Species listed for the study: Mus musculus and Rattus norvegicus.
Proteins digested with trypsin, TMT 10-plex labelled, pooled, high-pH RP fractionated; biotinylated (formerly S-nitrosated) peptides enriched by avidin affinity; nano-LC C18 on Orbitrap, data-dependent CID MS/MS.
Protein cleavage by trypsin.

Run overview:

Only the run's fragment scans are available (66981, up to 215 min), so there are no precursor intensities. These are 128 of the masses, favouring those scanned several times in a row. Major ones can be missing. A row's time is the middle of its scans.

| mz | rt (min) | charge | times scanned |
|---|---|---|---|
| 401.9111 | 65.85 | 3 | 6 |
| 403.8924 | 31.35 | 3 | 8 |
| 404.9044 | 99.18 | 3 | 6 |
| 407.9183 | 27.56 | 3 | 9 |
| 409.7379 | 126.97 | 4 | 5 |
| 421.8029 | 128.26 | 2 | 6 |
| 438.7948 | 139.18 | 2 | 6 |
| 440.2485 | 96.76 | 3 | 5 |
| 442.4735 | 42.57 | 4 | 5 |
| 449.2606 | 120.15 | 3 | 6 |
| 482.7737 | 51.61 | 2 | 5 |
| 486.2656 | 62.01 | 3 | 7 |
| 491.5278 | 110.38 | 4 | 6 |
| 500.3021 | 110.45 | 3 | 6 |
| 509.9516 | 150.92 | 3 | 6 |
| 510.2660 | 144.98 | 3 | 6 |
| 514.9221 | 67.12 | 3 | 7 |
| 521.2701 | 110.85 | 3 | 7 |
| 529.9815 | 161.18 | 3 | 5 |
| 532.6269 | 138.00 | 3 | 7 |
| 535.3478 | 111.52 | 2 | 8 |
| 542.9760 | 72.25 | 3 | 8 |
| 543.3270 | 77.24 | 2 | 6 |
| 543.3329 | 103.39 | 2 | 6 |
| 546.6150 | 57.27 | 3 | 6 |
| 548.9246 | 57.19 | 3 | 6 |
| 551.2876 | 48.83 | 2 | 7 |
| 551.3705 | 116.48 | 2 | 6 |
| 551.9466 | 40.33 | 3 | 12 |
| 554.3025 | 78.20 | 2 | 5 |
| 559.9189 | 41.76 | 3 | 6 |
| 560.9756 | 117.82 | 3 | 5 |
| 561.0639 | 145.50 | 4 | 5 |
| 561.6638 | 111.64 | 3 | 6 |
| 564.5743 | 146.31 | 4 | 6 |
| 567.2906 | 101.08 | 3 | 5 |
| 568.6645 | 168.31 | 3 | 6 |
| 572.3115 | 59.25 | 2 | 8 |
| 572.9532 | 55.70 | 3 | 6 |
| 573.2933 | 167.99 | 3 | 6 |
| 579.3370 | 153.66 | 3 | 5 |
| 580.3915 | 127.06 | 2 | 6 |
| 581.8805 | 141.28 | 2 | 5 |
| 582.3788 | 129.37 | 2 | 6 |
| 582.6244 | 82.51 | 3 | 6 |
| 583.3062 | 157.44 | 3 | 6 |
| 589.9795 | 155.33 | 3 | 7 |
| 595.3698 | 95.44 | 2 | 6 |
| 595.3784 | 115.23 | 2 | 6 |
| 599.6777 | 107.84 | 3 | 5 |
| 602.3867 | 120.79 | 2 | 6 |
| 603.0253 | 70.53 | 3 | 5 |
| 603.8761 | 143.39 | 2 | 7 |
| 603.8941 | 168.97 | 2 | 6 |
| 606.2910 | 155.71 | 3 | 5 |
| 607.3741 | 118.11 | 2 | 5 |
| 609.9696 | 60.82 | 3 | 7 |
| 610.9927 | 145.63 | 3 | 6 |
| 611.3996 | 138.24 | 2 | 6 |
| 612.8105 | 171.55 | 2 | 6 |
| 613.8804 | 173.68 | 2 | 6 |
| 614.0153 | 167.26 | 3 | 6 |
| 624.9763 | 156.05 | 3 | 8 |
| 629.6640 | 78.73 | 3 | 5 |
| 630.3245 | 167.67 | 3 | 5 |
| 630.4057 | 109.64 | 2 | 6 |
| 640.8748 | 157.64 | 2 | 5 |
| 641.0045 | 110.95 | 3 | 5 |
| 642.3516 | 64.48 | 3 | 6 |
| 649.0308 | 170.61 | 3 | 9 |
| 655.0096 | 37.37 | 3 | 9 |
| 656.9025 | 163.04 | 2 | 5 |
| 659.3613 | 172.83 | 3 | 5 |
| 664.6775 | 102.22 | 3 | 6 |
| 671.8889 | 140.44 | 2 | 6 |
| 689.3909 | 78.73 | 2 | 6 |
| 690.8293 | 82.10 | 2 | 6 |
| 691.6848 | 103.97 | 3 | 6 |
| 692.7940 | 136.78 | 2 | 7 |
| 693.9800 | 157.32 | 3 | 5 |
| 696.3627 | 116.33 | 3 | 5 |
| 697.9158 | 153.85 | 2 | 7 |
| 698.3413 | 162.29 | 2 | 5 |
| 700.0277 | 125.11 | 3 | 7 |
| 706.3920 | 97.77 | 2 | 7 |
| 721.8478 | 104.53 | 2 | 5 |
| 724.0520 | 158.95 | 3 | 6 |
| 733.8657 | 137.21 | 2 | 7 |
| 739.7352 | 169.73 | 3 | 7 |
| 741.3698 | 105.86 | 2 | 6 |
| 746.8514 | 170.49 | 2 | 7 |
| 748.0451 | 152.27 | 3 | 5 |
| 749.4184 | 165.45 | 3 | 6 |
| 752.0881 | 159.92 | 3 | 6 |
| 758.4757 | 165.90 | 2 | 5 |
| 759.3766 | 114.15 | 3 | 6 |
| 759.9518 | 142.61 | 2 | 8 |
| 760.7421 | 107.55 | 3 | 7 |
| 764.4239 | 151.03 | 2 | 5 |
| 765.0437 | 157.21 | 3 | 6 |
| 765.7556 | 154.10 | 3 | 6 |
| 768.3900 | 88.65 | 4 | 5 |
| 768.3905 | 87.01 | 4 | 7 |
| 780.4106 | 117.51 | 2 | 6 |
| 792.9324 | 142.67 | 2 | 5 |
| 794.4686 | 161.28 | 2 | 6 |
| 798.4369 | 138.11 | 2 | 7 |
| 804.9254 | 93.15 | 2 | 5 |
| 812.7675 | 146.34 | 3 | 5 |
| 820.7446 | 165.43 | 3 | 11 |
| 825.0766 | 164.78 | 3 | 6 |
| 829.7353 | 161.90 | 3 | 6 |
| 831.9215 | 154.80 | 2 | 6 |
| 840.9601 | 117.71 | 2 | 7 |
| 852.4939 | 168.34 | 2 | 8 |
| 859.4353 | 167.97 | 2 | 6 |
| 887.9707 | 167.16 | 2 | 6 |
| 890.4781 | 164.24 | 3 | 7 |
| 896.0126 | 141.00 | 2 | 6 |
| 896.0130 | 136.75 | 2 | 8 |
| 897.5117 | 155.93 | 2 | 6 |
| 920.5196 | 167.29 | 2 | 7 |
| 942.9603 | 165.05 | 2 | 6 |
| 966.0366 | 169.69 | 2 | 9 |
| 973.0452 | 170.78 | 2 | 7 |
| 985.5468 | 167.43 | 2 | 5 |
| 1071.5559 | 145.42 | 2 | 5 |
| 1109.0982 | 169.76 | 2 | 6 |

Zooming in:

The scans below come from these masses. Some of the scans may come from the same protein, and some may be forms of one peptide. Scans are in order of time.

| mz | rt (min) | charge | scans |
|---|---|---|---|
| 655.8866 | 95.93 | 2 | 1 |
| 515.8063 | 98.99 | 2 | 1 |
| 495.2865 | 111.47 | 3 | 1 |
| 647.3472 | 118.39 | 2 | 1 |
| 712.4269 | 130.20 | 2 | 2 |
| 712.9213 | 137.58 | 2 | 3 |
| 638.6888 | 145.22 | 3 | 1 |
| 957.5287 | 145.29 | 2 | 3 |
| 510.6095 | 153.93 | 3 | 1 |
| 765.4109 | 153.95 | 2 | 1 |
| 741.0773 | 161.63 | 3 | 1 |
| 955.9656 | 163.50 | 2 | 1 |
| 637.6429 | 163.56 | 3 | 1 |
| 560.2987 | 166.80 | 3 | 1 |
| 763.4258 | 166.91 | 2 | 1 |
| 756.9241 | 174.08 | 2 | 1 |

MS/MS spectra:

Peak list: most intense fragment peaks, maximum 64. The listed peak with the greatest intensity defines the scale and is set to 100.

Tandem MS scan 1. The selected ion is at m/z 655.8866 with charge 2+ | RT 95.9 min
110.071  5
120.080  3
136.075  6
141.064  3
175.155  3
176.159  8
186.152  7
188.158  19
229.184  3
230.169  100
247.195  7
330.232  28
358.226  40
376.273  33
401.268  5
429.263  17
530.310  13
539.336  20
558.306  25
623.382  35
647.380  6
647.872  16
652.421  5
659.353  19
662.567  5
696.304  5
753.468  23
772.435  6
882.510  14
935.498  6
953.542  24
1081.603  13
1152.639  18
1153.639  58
Peak assignments: 376.27 y1 +K[TMT6plex] | 539.34 y2 +Y | 652.42 y3 +L | 753.47 y4 +T | 882.51 y5 +E | 953.54 y6 +A | 358.23 b1 +[TMT6plex]-Q | 429.26 b2 +A | 558.31 b3 +E | 659.35 b4 +T | 772.44 b5 +L | 935.50 b6 +Y | 330.23 a1 | 401.27 a2 | 530.31 a3 | 136.08 Imm-Y | 230.17 intact tag
Plausible peptides:
1. [TMT6plex]-QAETLYK[TMT6plex]: 99%
Protein: Kinesin light chain 1 (Klc1, P37285, Rattus norvegicus)

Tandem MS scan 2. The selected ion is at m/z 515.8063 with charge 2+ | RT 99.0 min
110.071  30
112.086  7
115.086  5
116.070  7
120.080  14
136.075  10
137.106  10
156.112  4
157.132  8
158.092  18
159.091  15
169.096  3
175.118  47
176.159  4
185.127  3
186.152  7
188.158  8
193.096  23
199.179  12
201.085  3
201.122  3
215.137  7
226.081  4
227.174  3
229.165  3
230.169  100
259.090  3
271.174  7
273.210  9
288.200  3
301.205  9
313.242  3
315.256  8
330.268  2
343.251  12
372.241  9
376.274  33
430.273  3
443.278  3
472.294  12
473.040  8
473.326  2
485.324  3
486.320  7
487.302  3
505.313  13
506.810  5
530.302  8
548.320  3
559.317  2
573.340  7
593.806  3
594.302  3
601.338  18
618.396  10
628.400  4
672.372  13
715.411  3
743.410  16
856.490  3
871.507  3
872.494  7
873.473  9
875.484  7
Peak assignments: 175.12 y1 +R | 288.20 y2 +L | 430.27 y4 +AA | 559.32 y5 +E | 343.25 b1 +[TMT6plex]-L | 472.29 b2 +E | 601.34 b3 +E | 672.37 b4 +A | 743.41 b5 +A | 856.49 b6 +L | 158.09 y1-NH3 | 271.17 y2-NH3 | 315.26 a1 | 573.34 a3 | 715.41 a5 | 112.09 Imm-R-NH3 | 230.17 intact tag
Plausible peptides:
1. [TMT6plex]-LEEAALR: 98%
Protein: Kinesin light chain 1 (Klc1, P37285, Rattus norvegicus) (or a close relative)

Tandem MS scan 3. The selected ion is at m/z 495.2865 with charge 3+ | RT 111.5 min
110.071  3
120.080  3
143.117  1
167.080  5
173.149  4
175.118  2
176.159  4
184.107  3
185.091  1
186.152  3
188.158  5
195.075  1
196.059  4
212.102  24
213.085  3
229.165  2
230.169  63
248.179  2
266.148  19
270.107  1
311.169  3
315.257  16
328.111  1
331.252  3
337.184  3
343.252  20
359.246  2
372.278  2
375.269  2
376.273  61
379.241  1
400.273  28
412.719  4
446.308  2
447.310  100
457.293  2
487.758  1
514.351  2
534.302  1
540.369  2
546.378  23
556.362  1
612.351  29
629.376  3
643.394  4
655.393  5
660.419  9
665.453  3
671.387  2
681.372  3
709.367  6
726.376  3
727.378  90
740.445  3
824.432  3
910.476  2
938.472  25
Peak assignments: 376.27 y1 +K[TMT6plex] | 447.31 y2 +A | 546.38 y3 +V | 660.42 y4 +N | 379.24 y5++ +P | 343.25 b1 +[TMT6plex]-L | 400.27 b2 +G | 612.35 b4 +PD | 727.38 b5 +D | 824.43 b6 +P | 938.47 b7 +N | 359.25 y1-NH3 | 643.39 y4-NH3 | 740.45 y5-NH3 | 709.37 b5-H2O | 315.26 a1 | 372.28 a2 | 910.48 a7 | 184.11 int. PN-CO | 185.09 int. PD-CO | 212.10 int. PN | 213.09 int. PD | 270.11 int. GPD | 311.17 int. PNV | 328.11 int. PDD | 230.17 intact tag
Plausible peptides:
1. [TMT6plex]-LGPDDPNVAK[TMT6plex]: 99%
Protein: Kinesin light chain 1 (Klc1, P37285, Rattus norvegicus) (or a close relative)

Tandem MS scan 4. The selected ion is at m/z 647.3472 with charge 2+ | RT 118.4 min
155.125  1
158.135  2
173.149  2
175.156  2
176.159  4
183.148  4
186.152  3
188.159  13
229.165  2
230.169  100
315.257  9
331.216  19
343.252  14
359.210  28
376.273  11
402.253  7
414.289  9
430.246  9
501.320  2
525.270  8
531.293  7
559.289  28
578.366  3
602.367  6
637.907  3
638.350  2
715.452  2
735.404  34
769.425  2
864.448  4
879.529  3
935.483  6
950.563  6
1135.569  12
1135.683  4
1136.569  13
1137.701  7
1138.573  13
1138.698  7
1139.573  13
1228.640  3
Peak assignments: 376.27 y1 +K[TMT6plex] | 525.27 y2 +C[Methylthio] | 638.35 y3 +L | 735.40 y4 +P | 864.45 y5 +E | 935.48 y6 +A | 359.21 b1 +[TMT6plex]-E | 430.25 b2 +A | 559.29 b3 +E | 769.43 b5 +PL | 331.22 a1 | 402.25 a2 | 531.29 a3 | 230.17 intact tag
Plausible peptides:
1. [TMT6plex]-EAEPLC[Methylthio]K[TMT6plex]: 99%
Protein: Kinesin light chain 1 (Klc1, P37285, Rattus norvegicus) (or a close relative)
Apparently also in the isolation window: [TMT6plex]-LASTLTTK[TMT6plex] (2+), giving 414.29 b2 | 501.32 b3 | 578.37 y3 | 602.37 b4 | 715.45 b5 | 879.53 y6 | 950.56 y7

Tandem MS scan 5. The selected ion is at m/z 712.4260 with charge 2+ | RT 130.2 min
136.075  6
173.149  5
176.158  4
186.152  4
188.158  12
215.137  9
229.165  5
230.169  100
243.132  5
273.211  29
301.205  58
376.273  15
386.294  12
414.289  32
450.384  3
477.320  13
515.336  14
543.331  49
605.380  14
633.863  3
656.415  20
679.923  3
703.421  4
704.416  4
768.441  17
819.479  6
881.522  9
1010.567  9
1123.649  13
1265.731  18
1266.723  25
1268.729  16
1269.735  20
Peak assignments: 376.27 y1 +K[TMT6plex] | 477.32 y2 +T | 605.38 y3 +Q | 768.44 y4 +Y | 881.52 y5 +I | 1010.57 y6 +E | 1123.65 y7 +L | 301.21 b1 +[TMT6plex]-A | 414.29 b2 +L | 543.33 b3 +E | 656.42 b4 +I | 819.48 b5 +Y | 273.21 a1 | 386.29 a2 | 515.34 a3 | 703.42 p-H2O++ | 215.14 int. LE-CO | 243.13 int. LE | 136.08 Imm-Y | 230.17 intact tag
Plausible peptides:
1. [TMT6plex]-ALEIYQTK[TMT6plex]: 99%
Protein: Kinesin light chain 1 (Klc1, P37285, Rattus norvegicus)

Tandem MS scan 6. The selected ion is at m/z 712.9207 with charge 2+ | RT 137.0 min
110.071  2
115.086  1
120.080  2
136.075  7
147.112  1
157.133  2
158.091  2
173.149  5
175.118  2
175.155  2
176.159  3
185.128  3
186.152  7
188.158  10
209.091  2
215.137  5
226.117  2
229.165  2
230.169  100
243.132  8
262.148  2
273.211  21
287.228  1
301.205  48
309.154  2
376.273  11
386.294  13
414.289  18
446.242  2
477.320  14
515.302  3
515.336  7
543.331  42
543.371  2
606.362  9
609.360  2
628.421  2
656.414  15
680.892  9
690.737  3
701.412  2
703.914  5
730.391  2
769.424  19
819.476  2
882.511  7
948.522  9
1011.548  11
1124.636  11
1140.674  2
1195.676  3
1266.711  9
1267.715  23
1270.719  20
Compared with scan 5, this peptide measures about 0.99 Da heavier. Recurring here: that scan's b1, b2, b3, b4, b5, y1 and y2. Moved by the same mass: that scan's y3 to 606.36, y4 to 769.42, y5 to 882.51, y6 to 1011.55, y7 to 1124.64.
Peak assignments: 376.27 y1 +K[TMT6plex] | 477.32 y2 +T | 606.36 y3 +Q[Deamidated] | 769.42 y4 +Y | 882.51 y5 +I | 1011.55 y6 +E | 1124.64 y7 +L | 301.21 b1 +[TMT6plex]-A | 414.29 b2 +L | 543.33 b3 +E | 656.41 b4 +I | 819.48 b5 +Y | 948.52 b6 +Q[Deamidated] | 273.21 a1 | 386.29 a2 | 515.34 a3 | 628.42 a4 | 703.91 p-H2O++ | 215.14 int. LE-CO | 243.13 int. LE | 136.08 Imm-Y | 230.17 intact tag
Plausible peptides:
1. [TMT6plex]-ALEIYQ[Deamidated]TK[TMT6plex]: 99%
Protein: Kinesin light chain 1 (Klc1, P37285, Rattus norvegicus)

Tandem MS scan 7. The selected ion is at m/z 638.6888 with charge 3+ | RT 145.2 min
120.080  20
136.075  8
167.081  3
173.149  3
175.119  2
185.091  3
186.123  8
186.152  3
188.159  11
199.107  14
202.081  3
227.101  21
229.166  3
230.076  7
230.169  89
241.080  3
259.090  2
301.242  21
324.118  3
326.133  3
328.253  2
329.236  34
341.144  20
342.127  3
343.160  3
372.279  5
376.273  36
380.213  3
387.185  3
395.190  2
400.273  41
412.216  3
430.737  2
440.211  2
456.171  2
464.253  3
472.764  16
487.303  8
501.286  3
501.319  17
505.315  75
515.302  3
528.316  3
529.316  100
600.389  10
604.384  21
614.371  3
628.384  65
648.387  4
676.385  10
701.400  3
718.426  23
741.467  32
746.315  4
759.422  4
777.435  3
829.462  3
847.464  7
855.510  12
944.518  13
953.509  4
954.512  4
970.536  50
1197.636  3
Peak assignments: 376.27 y1 +K[TMT6plex] | 505.32 y2 +E | 604.38 y3 +V | 718.43 y4 +N | 847.46 y5 +E | 944.52 y6 +P | 472.76 y6++ | 329.24 b1 +[TMT6plex]-V | 400.27 b2 +A | 529.32 b3 +E | 628.38 b4 +V | 741.47 b5 +L | 855.51 b6 +N | 970.54 b7 +D | 487.30 y2-H2O | 701.40 y4-NH3 | 829.46 y5-H2O | 464.25 y6-NH3++ | 953.51 b7-NH3 | 301.24 a1 | 372.28 a2 | 501.32 a3 | 600.39 a4 | 199.11 int. PE-CO | 202.08 int. ND-CO | 227.10 int. PE | 230.08 int. ND | 324.12 int. DPE-H2O | 341.14 int. PEN | 342.13 int. DPE | 343.16 int. LND | 440.21 int. LNDP | 456.17 int. NDPE | 230.17 intact tag | 954.51 b7-NH3 iso1
Plausible peptides:
1. [TMT6plex]-VAEVLNDPENVEK[TMT6plex]: 99%
Protein: Kinesin light chain 1 (Klc1, P37285, Rattus norvegicus)

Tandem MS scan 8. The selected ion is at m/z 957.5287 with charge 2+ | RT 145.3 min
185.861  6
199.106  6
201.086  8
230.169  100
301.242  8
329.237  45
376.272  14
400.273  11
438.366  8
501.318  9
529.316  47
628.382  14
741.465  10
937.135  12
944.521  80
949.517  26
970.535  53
Same neutral mass as scan 7, at another charge and at about the same time. Shared peaks include scan 7's b1, b2, b3, b4, b5, b7, y1 and y6.
Peak assignments: 376.27 y1 +K[TMT6plex] | 944.52 y6 | 329.24 b1 +[TMT6plex]-V | 400.27 b2 +A | 529.32 b3 +E | 628.38 b4 +V | 741.47 b5 +L | 970.54 b7 +ND | 301.24 a1 | 501.32 a3 | 201.09 int. AE | 230.17 intact tag
Plausible peptides:
1. [TMT6plex]-VAEVLNDPENVEK[TMT6plex]: 99%
Protein: Kinesin light chain 1 (Klc1, P37285, Rattus norvegicus)

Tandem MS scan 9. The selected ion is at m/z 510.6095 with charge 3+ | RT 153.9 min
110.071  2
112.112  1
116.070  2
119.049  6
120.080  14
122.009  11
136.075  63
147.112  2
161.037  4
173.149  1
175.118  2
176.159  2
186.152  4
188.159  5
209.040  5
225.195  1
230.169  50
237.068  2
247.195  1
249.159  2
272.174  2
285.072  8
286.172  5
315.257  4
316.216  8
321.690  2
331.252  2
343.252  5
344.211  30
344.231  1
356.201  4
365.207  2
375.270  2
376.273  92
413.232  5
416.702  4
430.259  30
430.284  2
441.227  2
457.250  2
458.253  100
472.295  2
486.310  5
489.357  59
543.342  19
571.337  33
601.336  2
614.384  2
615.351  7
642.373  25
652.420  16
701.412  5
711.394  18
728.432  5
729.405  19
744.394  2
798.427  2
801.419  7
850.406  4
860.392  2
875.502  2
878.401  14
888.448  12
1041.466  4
Peak assignments: 376.27 y1 +K[TMT6plex] | 489.36 y2 +L | 652.42 y3 +Y | 801.42 y4 +C[Methylthio] | 888.45 y5 +S | 344.21 b1 +[TMT6plex]-N | 458.25 b2 +N | 571.34 b3 +L | 642.37 b4 +A | 729.41 b5 +S | 878.40 b6 +C[Methylthio] | 1041.47 b7 +Y | 441.23 b2-NH3 | 711.39 b5-H2O | 860.39 b6-H2O | 316.22 a1 | 430.26 a2 | 543.34 a3 | 701.41 a5 | 850.41 a6 | 136.08 Imm-Y | 230.17 intact tag
Plausible peptides:
1. [TMT6plex]-NNLASC[Methylthio]YLK[TMT6plex]: 99%
Protein: Kinesin light chain 1 (Klc1, P37285, Rattus norvegicus) (or a close relative)

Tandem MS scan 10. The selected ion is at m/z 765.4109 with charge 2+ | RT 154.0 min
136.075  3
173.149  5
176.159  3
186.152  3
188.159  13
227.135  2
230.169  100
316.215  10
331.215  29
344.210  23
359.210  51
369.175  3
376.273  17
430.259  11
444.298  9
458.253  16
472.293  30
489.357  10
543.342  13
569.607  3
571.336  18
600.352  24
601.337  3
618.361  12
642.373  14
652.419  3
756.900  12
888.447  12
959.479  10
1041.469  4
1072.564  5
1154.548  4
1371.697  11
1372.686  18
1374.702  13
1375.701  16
Same neutral mass as scan 9, at another charge and at about the same time. Shared peaks include that scan's b2, b3, b4, b7, y1, y2, y3 and y5.
Peak assignments: 376.27 y1 +K[TMT6plex] | 489.36 y2 +L | 652.42 y3 +Y | 888.45 y5 +SC[Methylthio] | 959.48 y6 +A | 1072.56 y7 +L | 344.21 b1 +[TMT6plex]-N | 458.25 b2 +N | 571.34 b3 +L | 642.37 b4 +A | 1041.47 b7 +SC[Methylthio]Y | 1154.55 b8 +L | 316.22 a1 | 430.26 a2 | 543.34 a3 | 756.90 p-NH3++ | 136.08 Imm-Y | 230.17 intact tag
Plausible peptides:
1. [TMT6plex]-NNLASC[Methylthio]YLK[TMT6plex]: 99%
Protein: Kinesin light chain 1 (Klc1, P37285, Rattus norvegicus) (or a close relative)

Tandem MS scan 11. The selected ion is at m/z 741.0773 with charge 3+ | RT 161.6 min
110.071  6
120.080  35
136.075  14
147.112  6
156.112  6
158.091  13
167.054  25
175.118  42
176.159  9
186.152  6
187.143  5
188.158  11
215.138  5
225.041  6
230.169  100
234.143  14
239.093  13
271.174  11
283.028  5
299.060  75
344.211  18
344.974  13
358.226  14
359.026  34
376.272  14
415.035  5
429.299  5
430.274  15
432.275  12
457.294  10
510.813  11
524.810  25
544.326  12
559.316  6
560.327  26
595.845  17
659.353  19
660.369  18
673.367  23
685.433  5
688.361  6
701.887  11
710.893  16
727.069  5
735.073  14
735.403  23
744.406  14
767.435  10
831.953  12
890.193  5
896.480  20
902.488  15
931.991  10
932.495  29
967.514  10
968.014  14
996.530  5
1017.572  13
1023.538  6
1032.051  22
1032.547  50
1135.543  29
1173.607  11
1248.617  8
Against scan 2, this peptide measures about 1190.61 Da heavier. Shared peaks include scan 2's y1, y4 and y5.
Peak assignments: 175.12 y1 +R | 430.27 y4 +AAL | 559.32 y5 +E | 688.36 y6 +E | 902.49 y8 +TL | 1173.61 y11 +AAE | 932.50 y15++ | 358.23 b1 +[TMT6plex]-Q | 524.81 b5++ | 560.33 b6++ +A | 595.85 b7++ +A | 660.37 b8++ +E | 710.89 b9++ +T | 767.44 b10++ +L | 831.95 b11++ +E | 896.48 b12++ +E | 931.99 b13++ +A | 967.51 b14++ +A | 158.09 y1-NH3 | 271.17 y2-NH3 | 701.89 b9-H2O++ | 735.07 p-H2O+++ | 735.40 p-NH3+++ | 120.08 Imm-F | 230.17 intact tag | 968.01 b14++ iso1
Plausible peptides:
1. [TMT6plex]-QGK[TMT6plex]FEAAETLEEAALR: 99%
Protein: Kinesin light chain 1 (Klc1, P37285, Rattus norvegicus)

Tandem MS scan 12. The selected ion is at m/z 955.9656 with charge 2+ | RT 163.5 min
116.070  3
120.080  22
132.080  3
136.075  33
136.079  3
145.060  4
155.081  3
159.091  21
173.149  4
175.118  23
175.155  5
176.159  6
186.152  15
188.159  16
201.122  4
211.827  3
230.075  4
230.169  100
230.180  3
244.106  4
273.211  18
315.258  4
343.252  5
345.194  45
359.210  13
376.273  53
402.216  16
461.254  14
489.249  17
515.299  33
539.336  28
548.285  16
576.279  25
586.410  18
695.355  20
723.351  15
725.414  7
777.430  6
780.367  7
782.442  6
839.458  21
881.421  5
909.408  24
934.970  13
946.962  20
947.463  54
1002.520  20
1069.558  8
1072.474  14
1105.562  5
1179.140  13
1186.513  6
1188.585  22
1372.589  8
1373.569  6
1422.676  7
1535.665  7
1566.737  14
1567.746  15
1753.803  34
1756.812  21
Peak assignments: 376.27 y1 +K[TMT6plex] | 539.34 y2 +Y | 725.41 y3 +W | 782.44 y4 +G | 839.46 y5 +G | 1002.52 y6 +Y | 1188.59 y8 +GE | 1422.68 y10 +SF | 1566.74 y12 +GS | 345.19 b1 +[TMT6plex]-D | 402.22 b2 +G | 489.25 b3 +S | 576.28 b4 +S | 723.35 b5 +F | 780.37 b6 +G | 909.41 b7 +E | 1072.47 b8 +Y | 1186.51 b10 +GG | 1372.59 b11 +W | 1535.67 b12 +Y | 461.25 a3 | 548.29 a4 | 695.36 a5 | 881.42 a7 | 946.96 p-H2O++ | 145.06 int. GS | 244.11 int. GW | 120.08 Imm-F | 136.08 Imm-Y | 159.09 Imm-W | 230.17 intact tag | 1567.75 y12 iso1
Plausible peptides:
1. [TMT6plex]-DGSSFGEYGGWYK[TMT6plex]: 99%
Protein: Kinesin light chain 1 (Klc1, P37285, Rattus norvegicus)

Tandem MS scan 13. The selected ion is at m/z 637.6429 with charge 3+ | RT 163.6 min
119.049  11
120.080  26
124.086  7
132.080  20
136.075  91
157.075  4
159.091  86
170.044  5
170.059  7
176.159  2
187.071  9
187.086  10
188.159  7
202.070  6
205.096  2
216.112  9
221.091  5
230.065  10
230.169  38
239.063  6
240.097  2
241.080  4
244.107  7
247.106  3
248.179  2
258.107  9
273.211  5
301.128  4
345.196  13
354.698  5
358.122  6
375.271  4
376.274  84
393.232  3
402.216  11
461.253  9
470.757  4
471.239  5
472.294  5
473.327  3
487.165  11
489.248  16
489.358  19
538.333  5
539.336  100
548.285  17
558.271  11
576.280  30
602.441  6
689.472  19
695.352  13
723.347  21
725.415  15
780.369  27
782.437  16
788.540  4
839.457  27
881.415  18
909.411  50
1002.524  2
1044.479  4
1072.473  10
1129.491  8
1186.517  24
The same neutral mass as scan 12, in a different charge state and at about the same time. The peaks in common include scan 12's b8, b10, y1, y2, y3, y4, y5 and y6.
Peak assignments: 376.27 y1 +K[TMT6plex] | 539.34 y2 +Y | 725.42 y3 +W | 782.44 y4 +G | 839.46 y5 +G | 1002.52 y6 +Y | 345.20 b1 +[TMT6plex]-D | 402.22 b2 +G | 489.25 b3 +S | 576.28 b4 +S | 723.35 b5 +F | 780.37 b6 +G | 909.41 b7 +E | 1072.47 b8 +Y | 1129.49 b9 +G | 1186.52 b10 +G | 354.70 y3-NH3++ | 471.24 b3-H2O | 558.27 b4-H2O | 461.25 a3 | 548.29 a4 | 695.35 a5 | 881.42 a7 | 1044.48 a8 | 187.07 int. GE | 205.10 int. FG | 216.11 int. GW-CO | 221.09 int. YG | 244.11 int. GW | 301.13 int. GGW | 120.08 Imm-F | 136.08 Imm-Y | 159.09 Imm-W | 230.17 intact tag
Plausible peptides:
1. [TMT6plex]-DGSSFGEYGGWYK[TMT6plex]: 90%
Protein: Kinesin light chain 1 (Klc1, P37285, Rattus norvegicus)

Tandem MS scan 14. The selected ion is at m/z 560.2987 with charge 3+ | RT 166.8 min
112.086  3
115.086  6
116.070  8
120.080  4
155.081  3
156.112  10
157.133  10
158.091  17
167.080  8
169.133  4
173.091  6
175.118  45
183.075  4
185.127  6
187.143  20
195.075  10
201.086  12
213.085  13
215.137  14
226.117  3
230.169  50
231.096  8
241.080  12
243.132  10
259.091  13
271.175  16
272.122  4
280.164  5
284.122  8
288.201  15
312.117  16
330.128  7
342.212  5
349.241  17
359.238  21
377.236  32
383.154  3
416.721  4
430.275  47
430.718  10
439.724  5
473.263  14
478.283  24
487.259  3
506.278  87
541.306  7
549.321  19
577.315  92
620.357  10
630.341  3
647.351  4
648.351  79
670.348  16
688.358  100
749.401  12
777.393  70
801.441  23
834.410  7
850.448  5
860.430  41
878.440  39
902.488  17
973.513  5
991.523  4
Compared with scan 11, this peptide measures about 542.34 Da lighter. The peaks in common include that scan's y1, y4, y6 and y8.
Peak assignments: 175.12 y1 +R | 288.20 y2 +L | 359.24 y3 +A | 430.28 y4 +A | 280.16 y5++ +E | 688.36 y6 +E | 801.44 y7 +L | 902.49 y8 +T | 377.24 b1 +[TMT6plex]-F | 506.28 b2 +E | 577.32 b3 +A | 648.35 b4 +A | 777.39 b5 +E | 878.44 b6 +T | 991.52 b7 +L | 158.09 y1-NH3 | 271.18 y2-NH3 | 342.21 y3-NH3 | 541.31 y5-H2O | 670.35 y6-H2O | 630.34 b4-H2O | 860.43 b6-H2O | 973.51 b7-H2O | 349.24 a1 | 478.28 a2 | 549.32 a3 | 620.36 a4 | 749.40 a5 | 850.45 a6 | 157.13 int. AL-CO | 173.09 int. EA-CO | 183.08 int. EA-H2O | 185.13 int. AL | 187.14 int. TL-CO | 201.09 int. EA | 213.09 int. ET-H2O | 215.14 int. TL | 231.10 int. ET | 241.08 int. EE-H2O | 243.13 int. LE | 259.09 int. EE | 272.12 int. EAA | 312.12 int. EEA-H2O | 330.13 int. EEA | 112.09 Imm-R-NH3 | 120.08 Imm-F | 230.17 intact tag
Plausible peptides:
1. [TMT6plex]-FEAAETLEEAALR: 99%
Protein: Kinesin light chain 1 (Klc1, P37285, Rattus norvegicus)

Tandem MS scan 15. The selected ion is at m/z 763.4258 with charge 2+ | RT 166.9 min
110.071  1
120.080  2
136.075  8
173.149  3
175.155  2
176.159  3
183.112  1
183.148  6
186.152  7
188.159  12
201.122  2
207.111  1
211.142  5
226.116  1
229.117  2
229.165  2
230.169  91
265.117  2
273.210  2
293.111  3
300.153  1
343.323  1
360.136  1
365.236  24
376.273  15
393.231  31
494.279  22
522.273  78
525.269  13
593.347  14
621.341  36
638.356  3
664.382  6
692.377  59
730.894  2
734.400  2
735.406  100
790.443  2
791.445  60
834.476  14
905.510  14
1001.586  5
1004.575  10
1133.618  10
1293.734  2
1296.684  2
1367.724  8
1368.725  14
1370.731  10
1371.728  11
Peak assignments: 376.27 y1 +K[TMT6plex] | 525.27 y2 +C[Methylthio] | 638.36 y3 +L | 735.41 y4 +P | 834.48 y5 +V | 905.51 y6 +A | 1004.58 y7 +V | 1133.62 y8 +E | 393.23 b1 +[TMT6plex]-Y | 522.27 b2 +E | 621.34 b3 +V | 692.38 b4 +A | 791.45 b5 +V | 1001.59 b7 +PL | 365.24 a1 | 494.28 a2 | 593.35 a3 | 664.38 a4 | 183.15 int. PL-CO | 201.12 int. EV-CO | 211.14 int. PL | 229.12 int. EV | 300.15 int. EVA | 360.14 int. PLC[Methylthio] | 136.08 Imm-Y | 230.17 intact tag
Plausible peptides:
1. [TMT6plex]-YEVAVPLC[Methylthio]K[TMT6plex]: 99%
Protein: Kinesin light chain 1 (Klc1, P37285, Rattus norvegicus) (or a close relative)

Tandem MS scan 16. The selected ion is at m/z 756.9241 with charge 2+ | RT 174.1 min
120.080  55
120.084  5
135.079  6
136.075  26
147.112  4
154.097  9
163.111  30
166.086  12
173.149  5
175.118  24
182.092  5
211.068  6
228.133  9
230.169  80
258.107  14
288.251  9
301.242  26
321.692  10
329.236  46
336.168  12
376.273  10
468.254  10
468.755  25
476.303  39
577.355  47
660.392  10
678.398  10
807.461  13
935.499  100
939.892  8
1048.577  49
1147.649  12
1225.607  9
Peak assignments: none made
Plausible peptides: unknown

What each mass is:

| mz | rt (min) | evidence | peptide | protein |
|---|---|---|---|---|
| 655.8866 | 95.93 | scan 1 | [TMT6plex]-QAETLYK[TMT6plex] | Klc1 |
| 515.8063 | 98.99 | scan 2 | [TMT6plex]-LEEAALR | Klc1 (or a close relative) |
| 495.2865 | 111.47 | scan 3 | [TMT6plex]-LGPDDPNVAK[TMT6plex] | Klc1 (or a close relative) |
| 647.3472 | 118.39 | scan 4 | [TMT6plex]-EAEPLC[Methylthio]K[TMT6plex] | Klc1 (or a close relative) |
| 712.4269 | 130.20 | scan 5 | [TMT6plex]-ALEIYQTK[TMT6plex] | Klc1 |
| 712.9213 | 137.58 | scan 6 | [TMT6plex]-ALEIYQ[Deamidated]TK[TMT6plex] | Klc1 |
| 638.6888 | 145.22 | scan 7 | [TMT6plex]-VAEVLNDPENVEK[TMT6plex] | Klc1 |
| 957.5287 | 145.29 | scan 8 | [TMT6plex]-VAEVLNDPENVEK[TMT6plex] | Klc1 |
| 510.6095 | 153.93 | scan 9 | [TMT6plex]-NNLASC[Methylthio]YLK[TMT6plex] | Klc1 (or a close relative) |
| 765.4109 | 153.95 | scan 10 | [TMT6plex]-NNLASC[Methylthio]YLK[TMT6plex] | Klc1 (or a close relative) |
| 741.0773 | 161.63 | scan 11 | [TMT6plex]-QGK[TMT6plex]FEAAETLEEAALR | Klc1 |
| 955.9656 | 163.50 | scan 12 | [TMT6plex]-DGSSFGEYGGWYK[TMT6plex] | Klc1 |
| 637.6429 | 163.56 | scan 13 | [TMT6plex]-DGSSFGEYGGWYK[TMT6plex] | Klc1 |
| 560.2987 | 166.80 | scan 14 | [TMT6plex]-FEAAETLEEAALR | Klc1 |
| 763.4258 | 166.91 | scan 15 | [TMT6plex]-YEVAVPLC[Methylthio]K[TMT6plex] | Klc1 (or a close relative) |
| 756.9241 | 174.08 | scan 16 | unlabelled | - |

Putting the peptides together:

- Scans 1, 2, 3, 4, 5, 6, 7, 8, 9, 10, 11, 12, 13, 14 and 15: 11 peptides of Kinesin light chain 1 (Klc1, P37285, Rattus norvegicus). These scans cover residues 229-237, 315-321, 365-382, 385-393, 399-405, 442-454, 477-492 and 506-518 of its 560 residues. 5 of the peptides could also come from a close relative.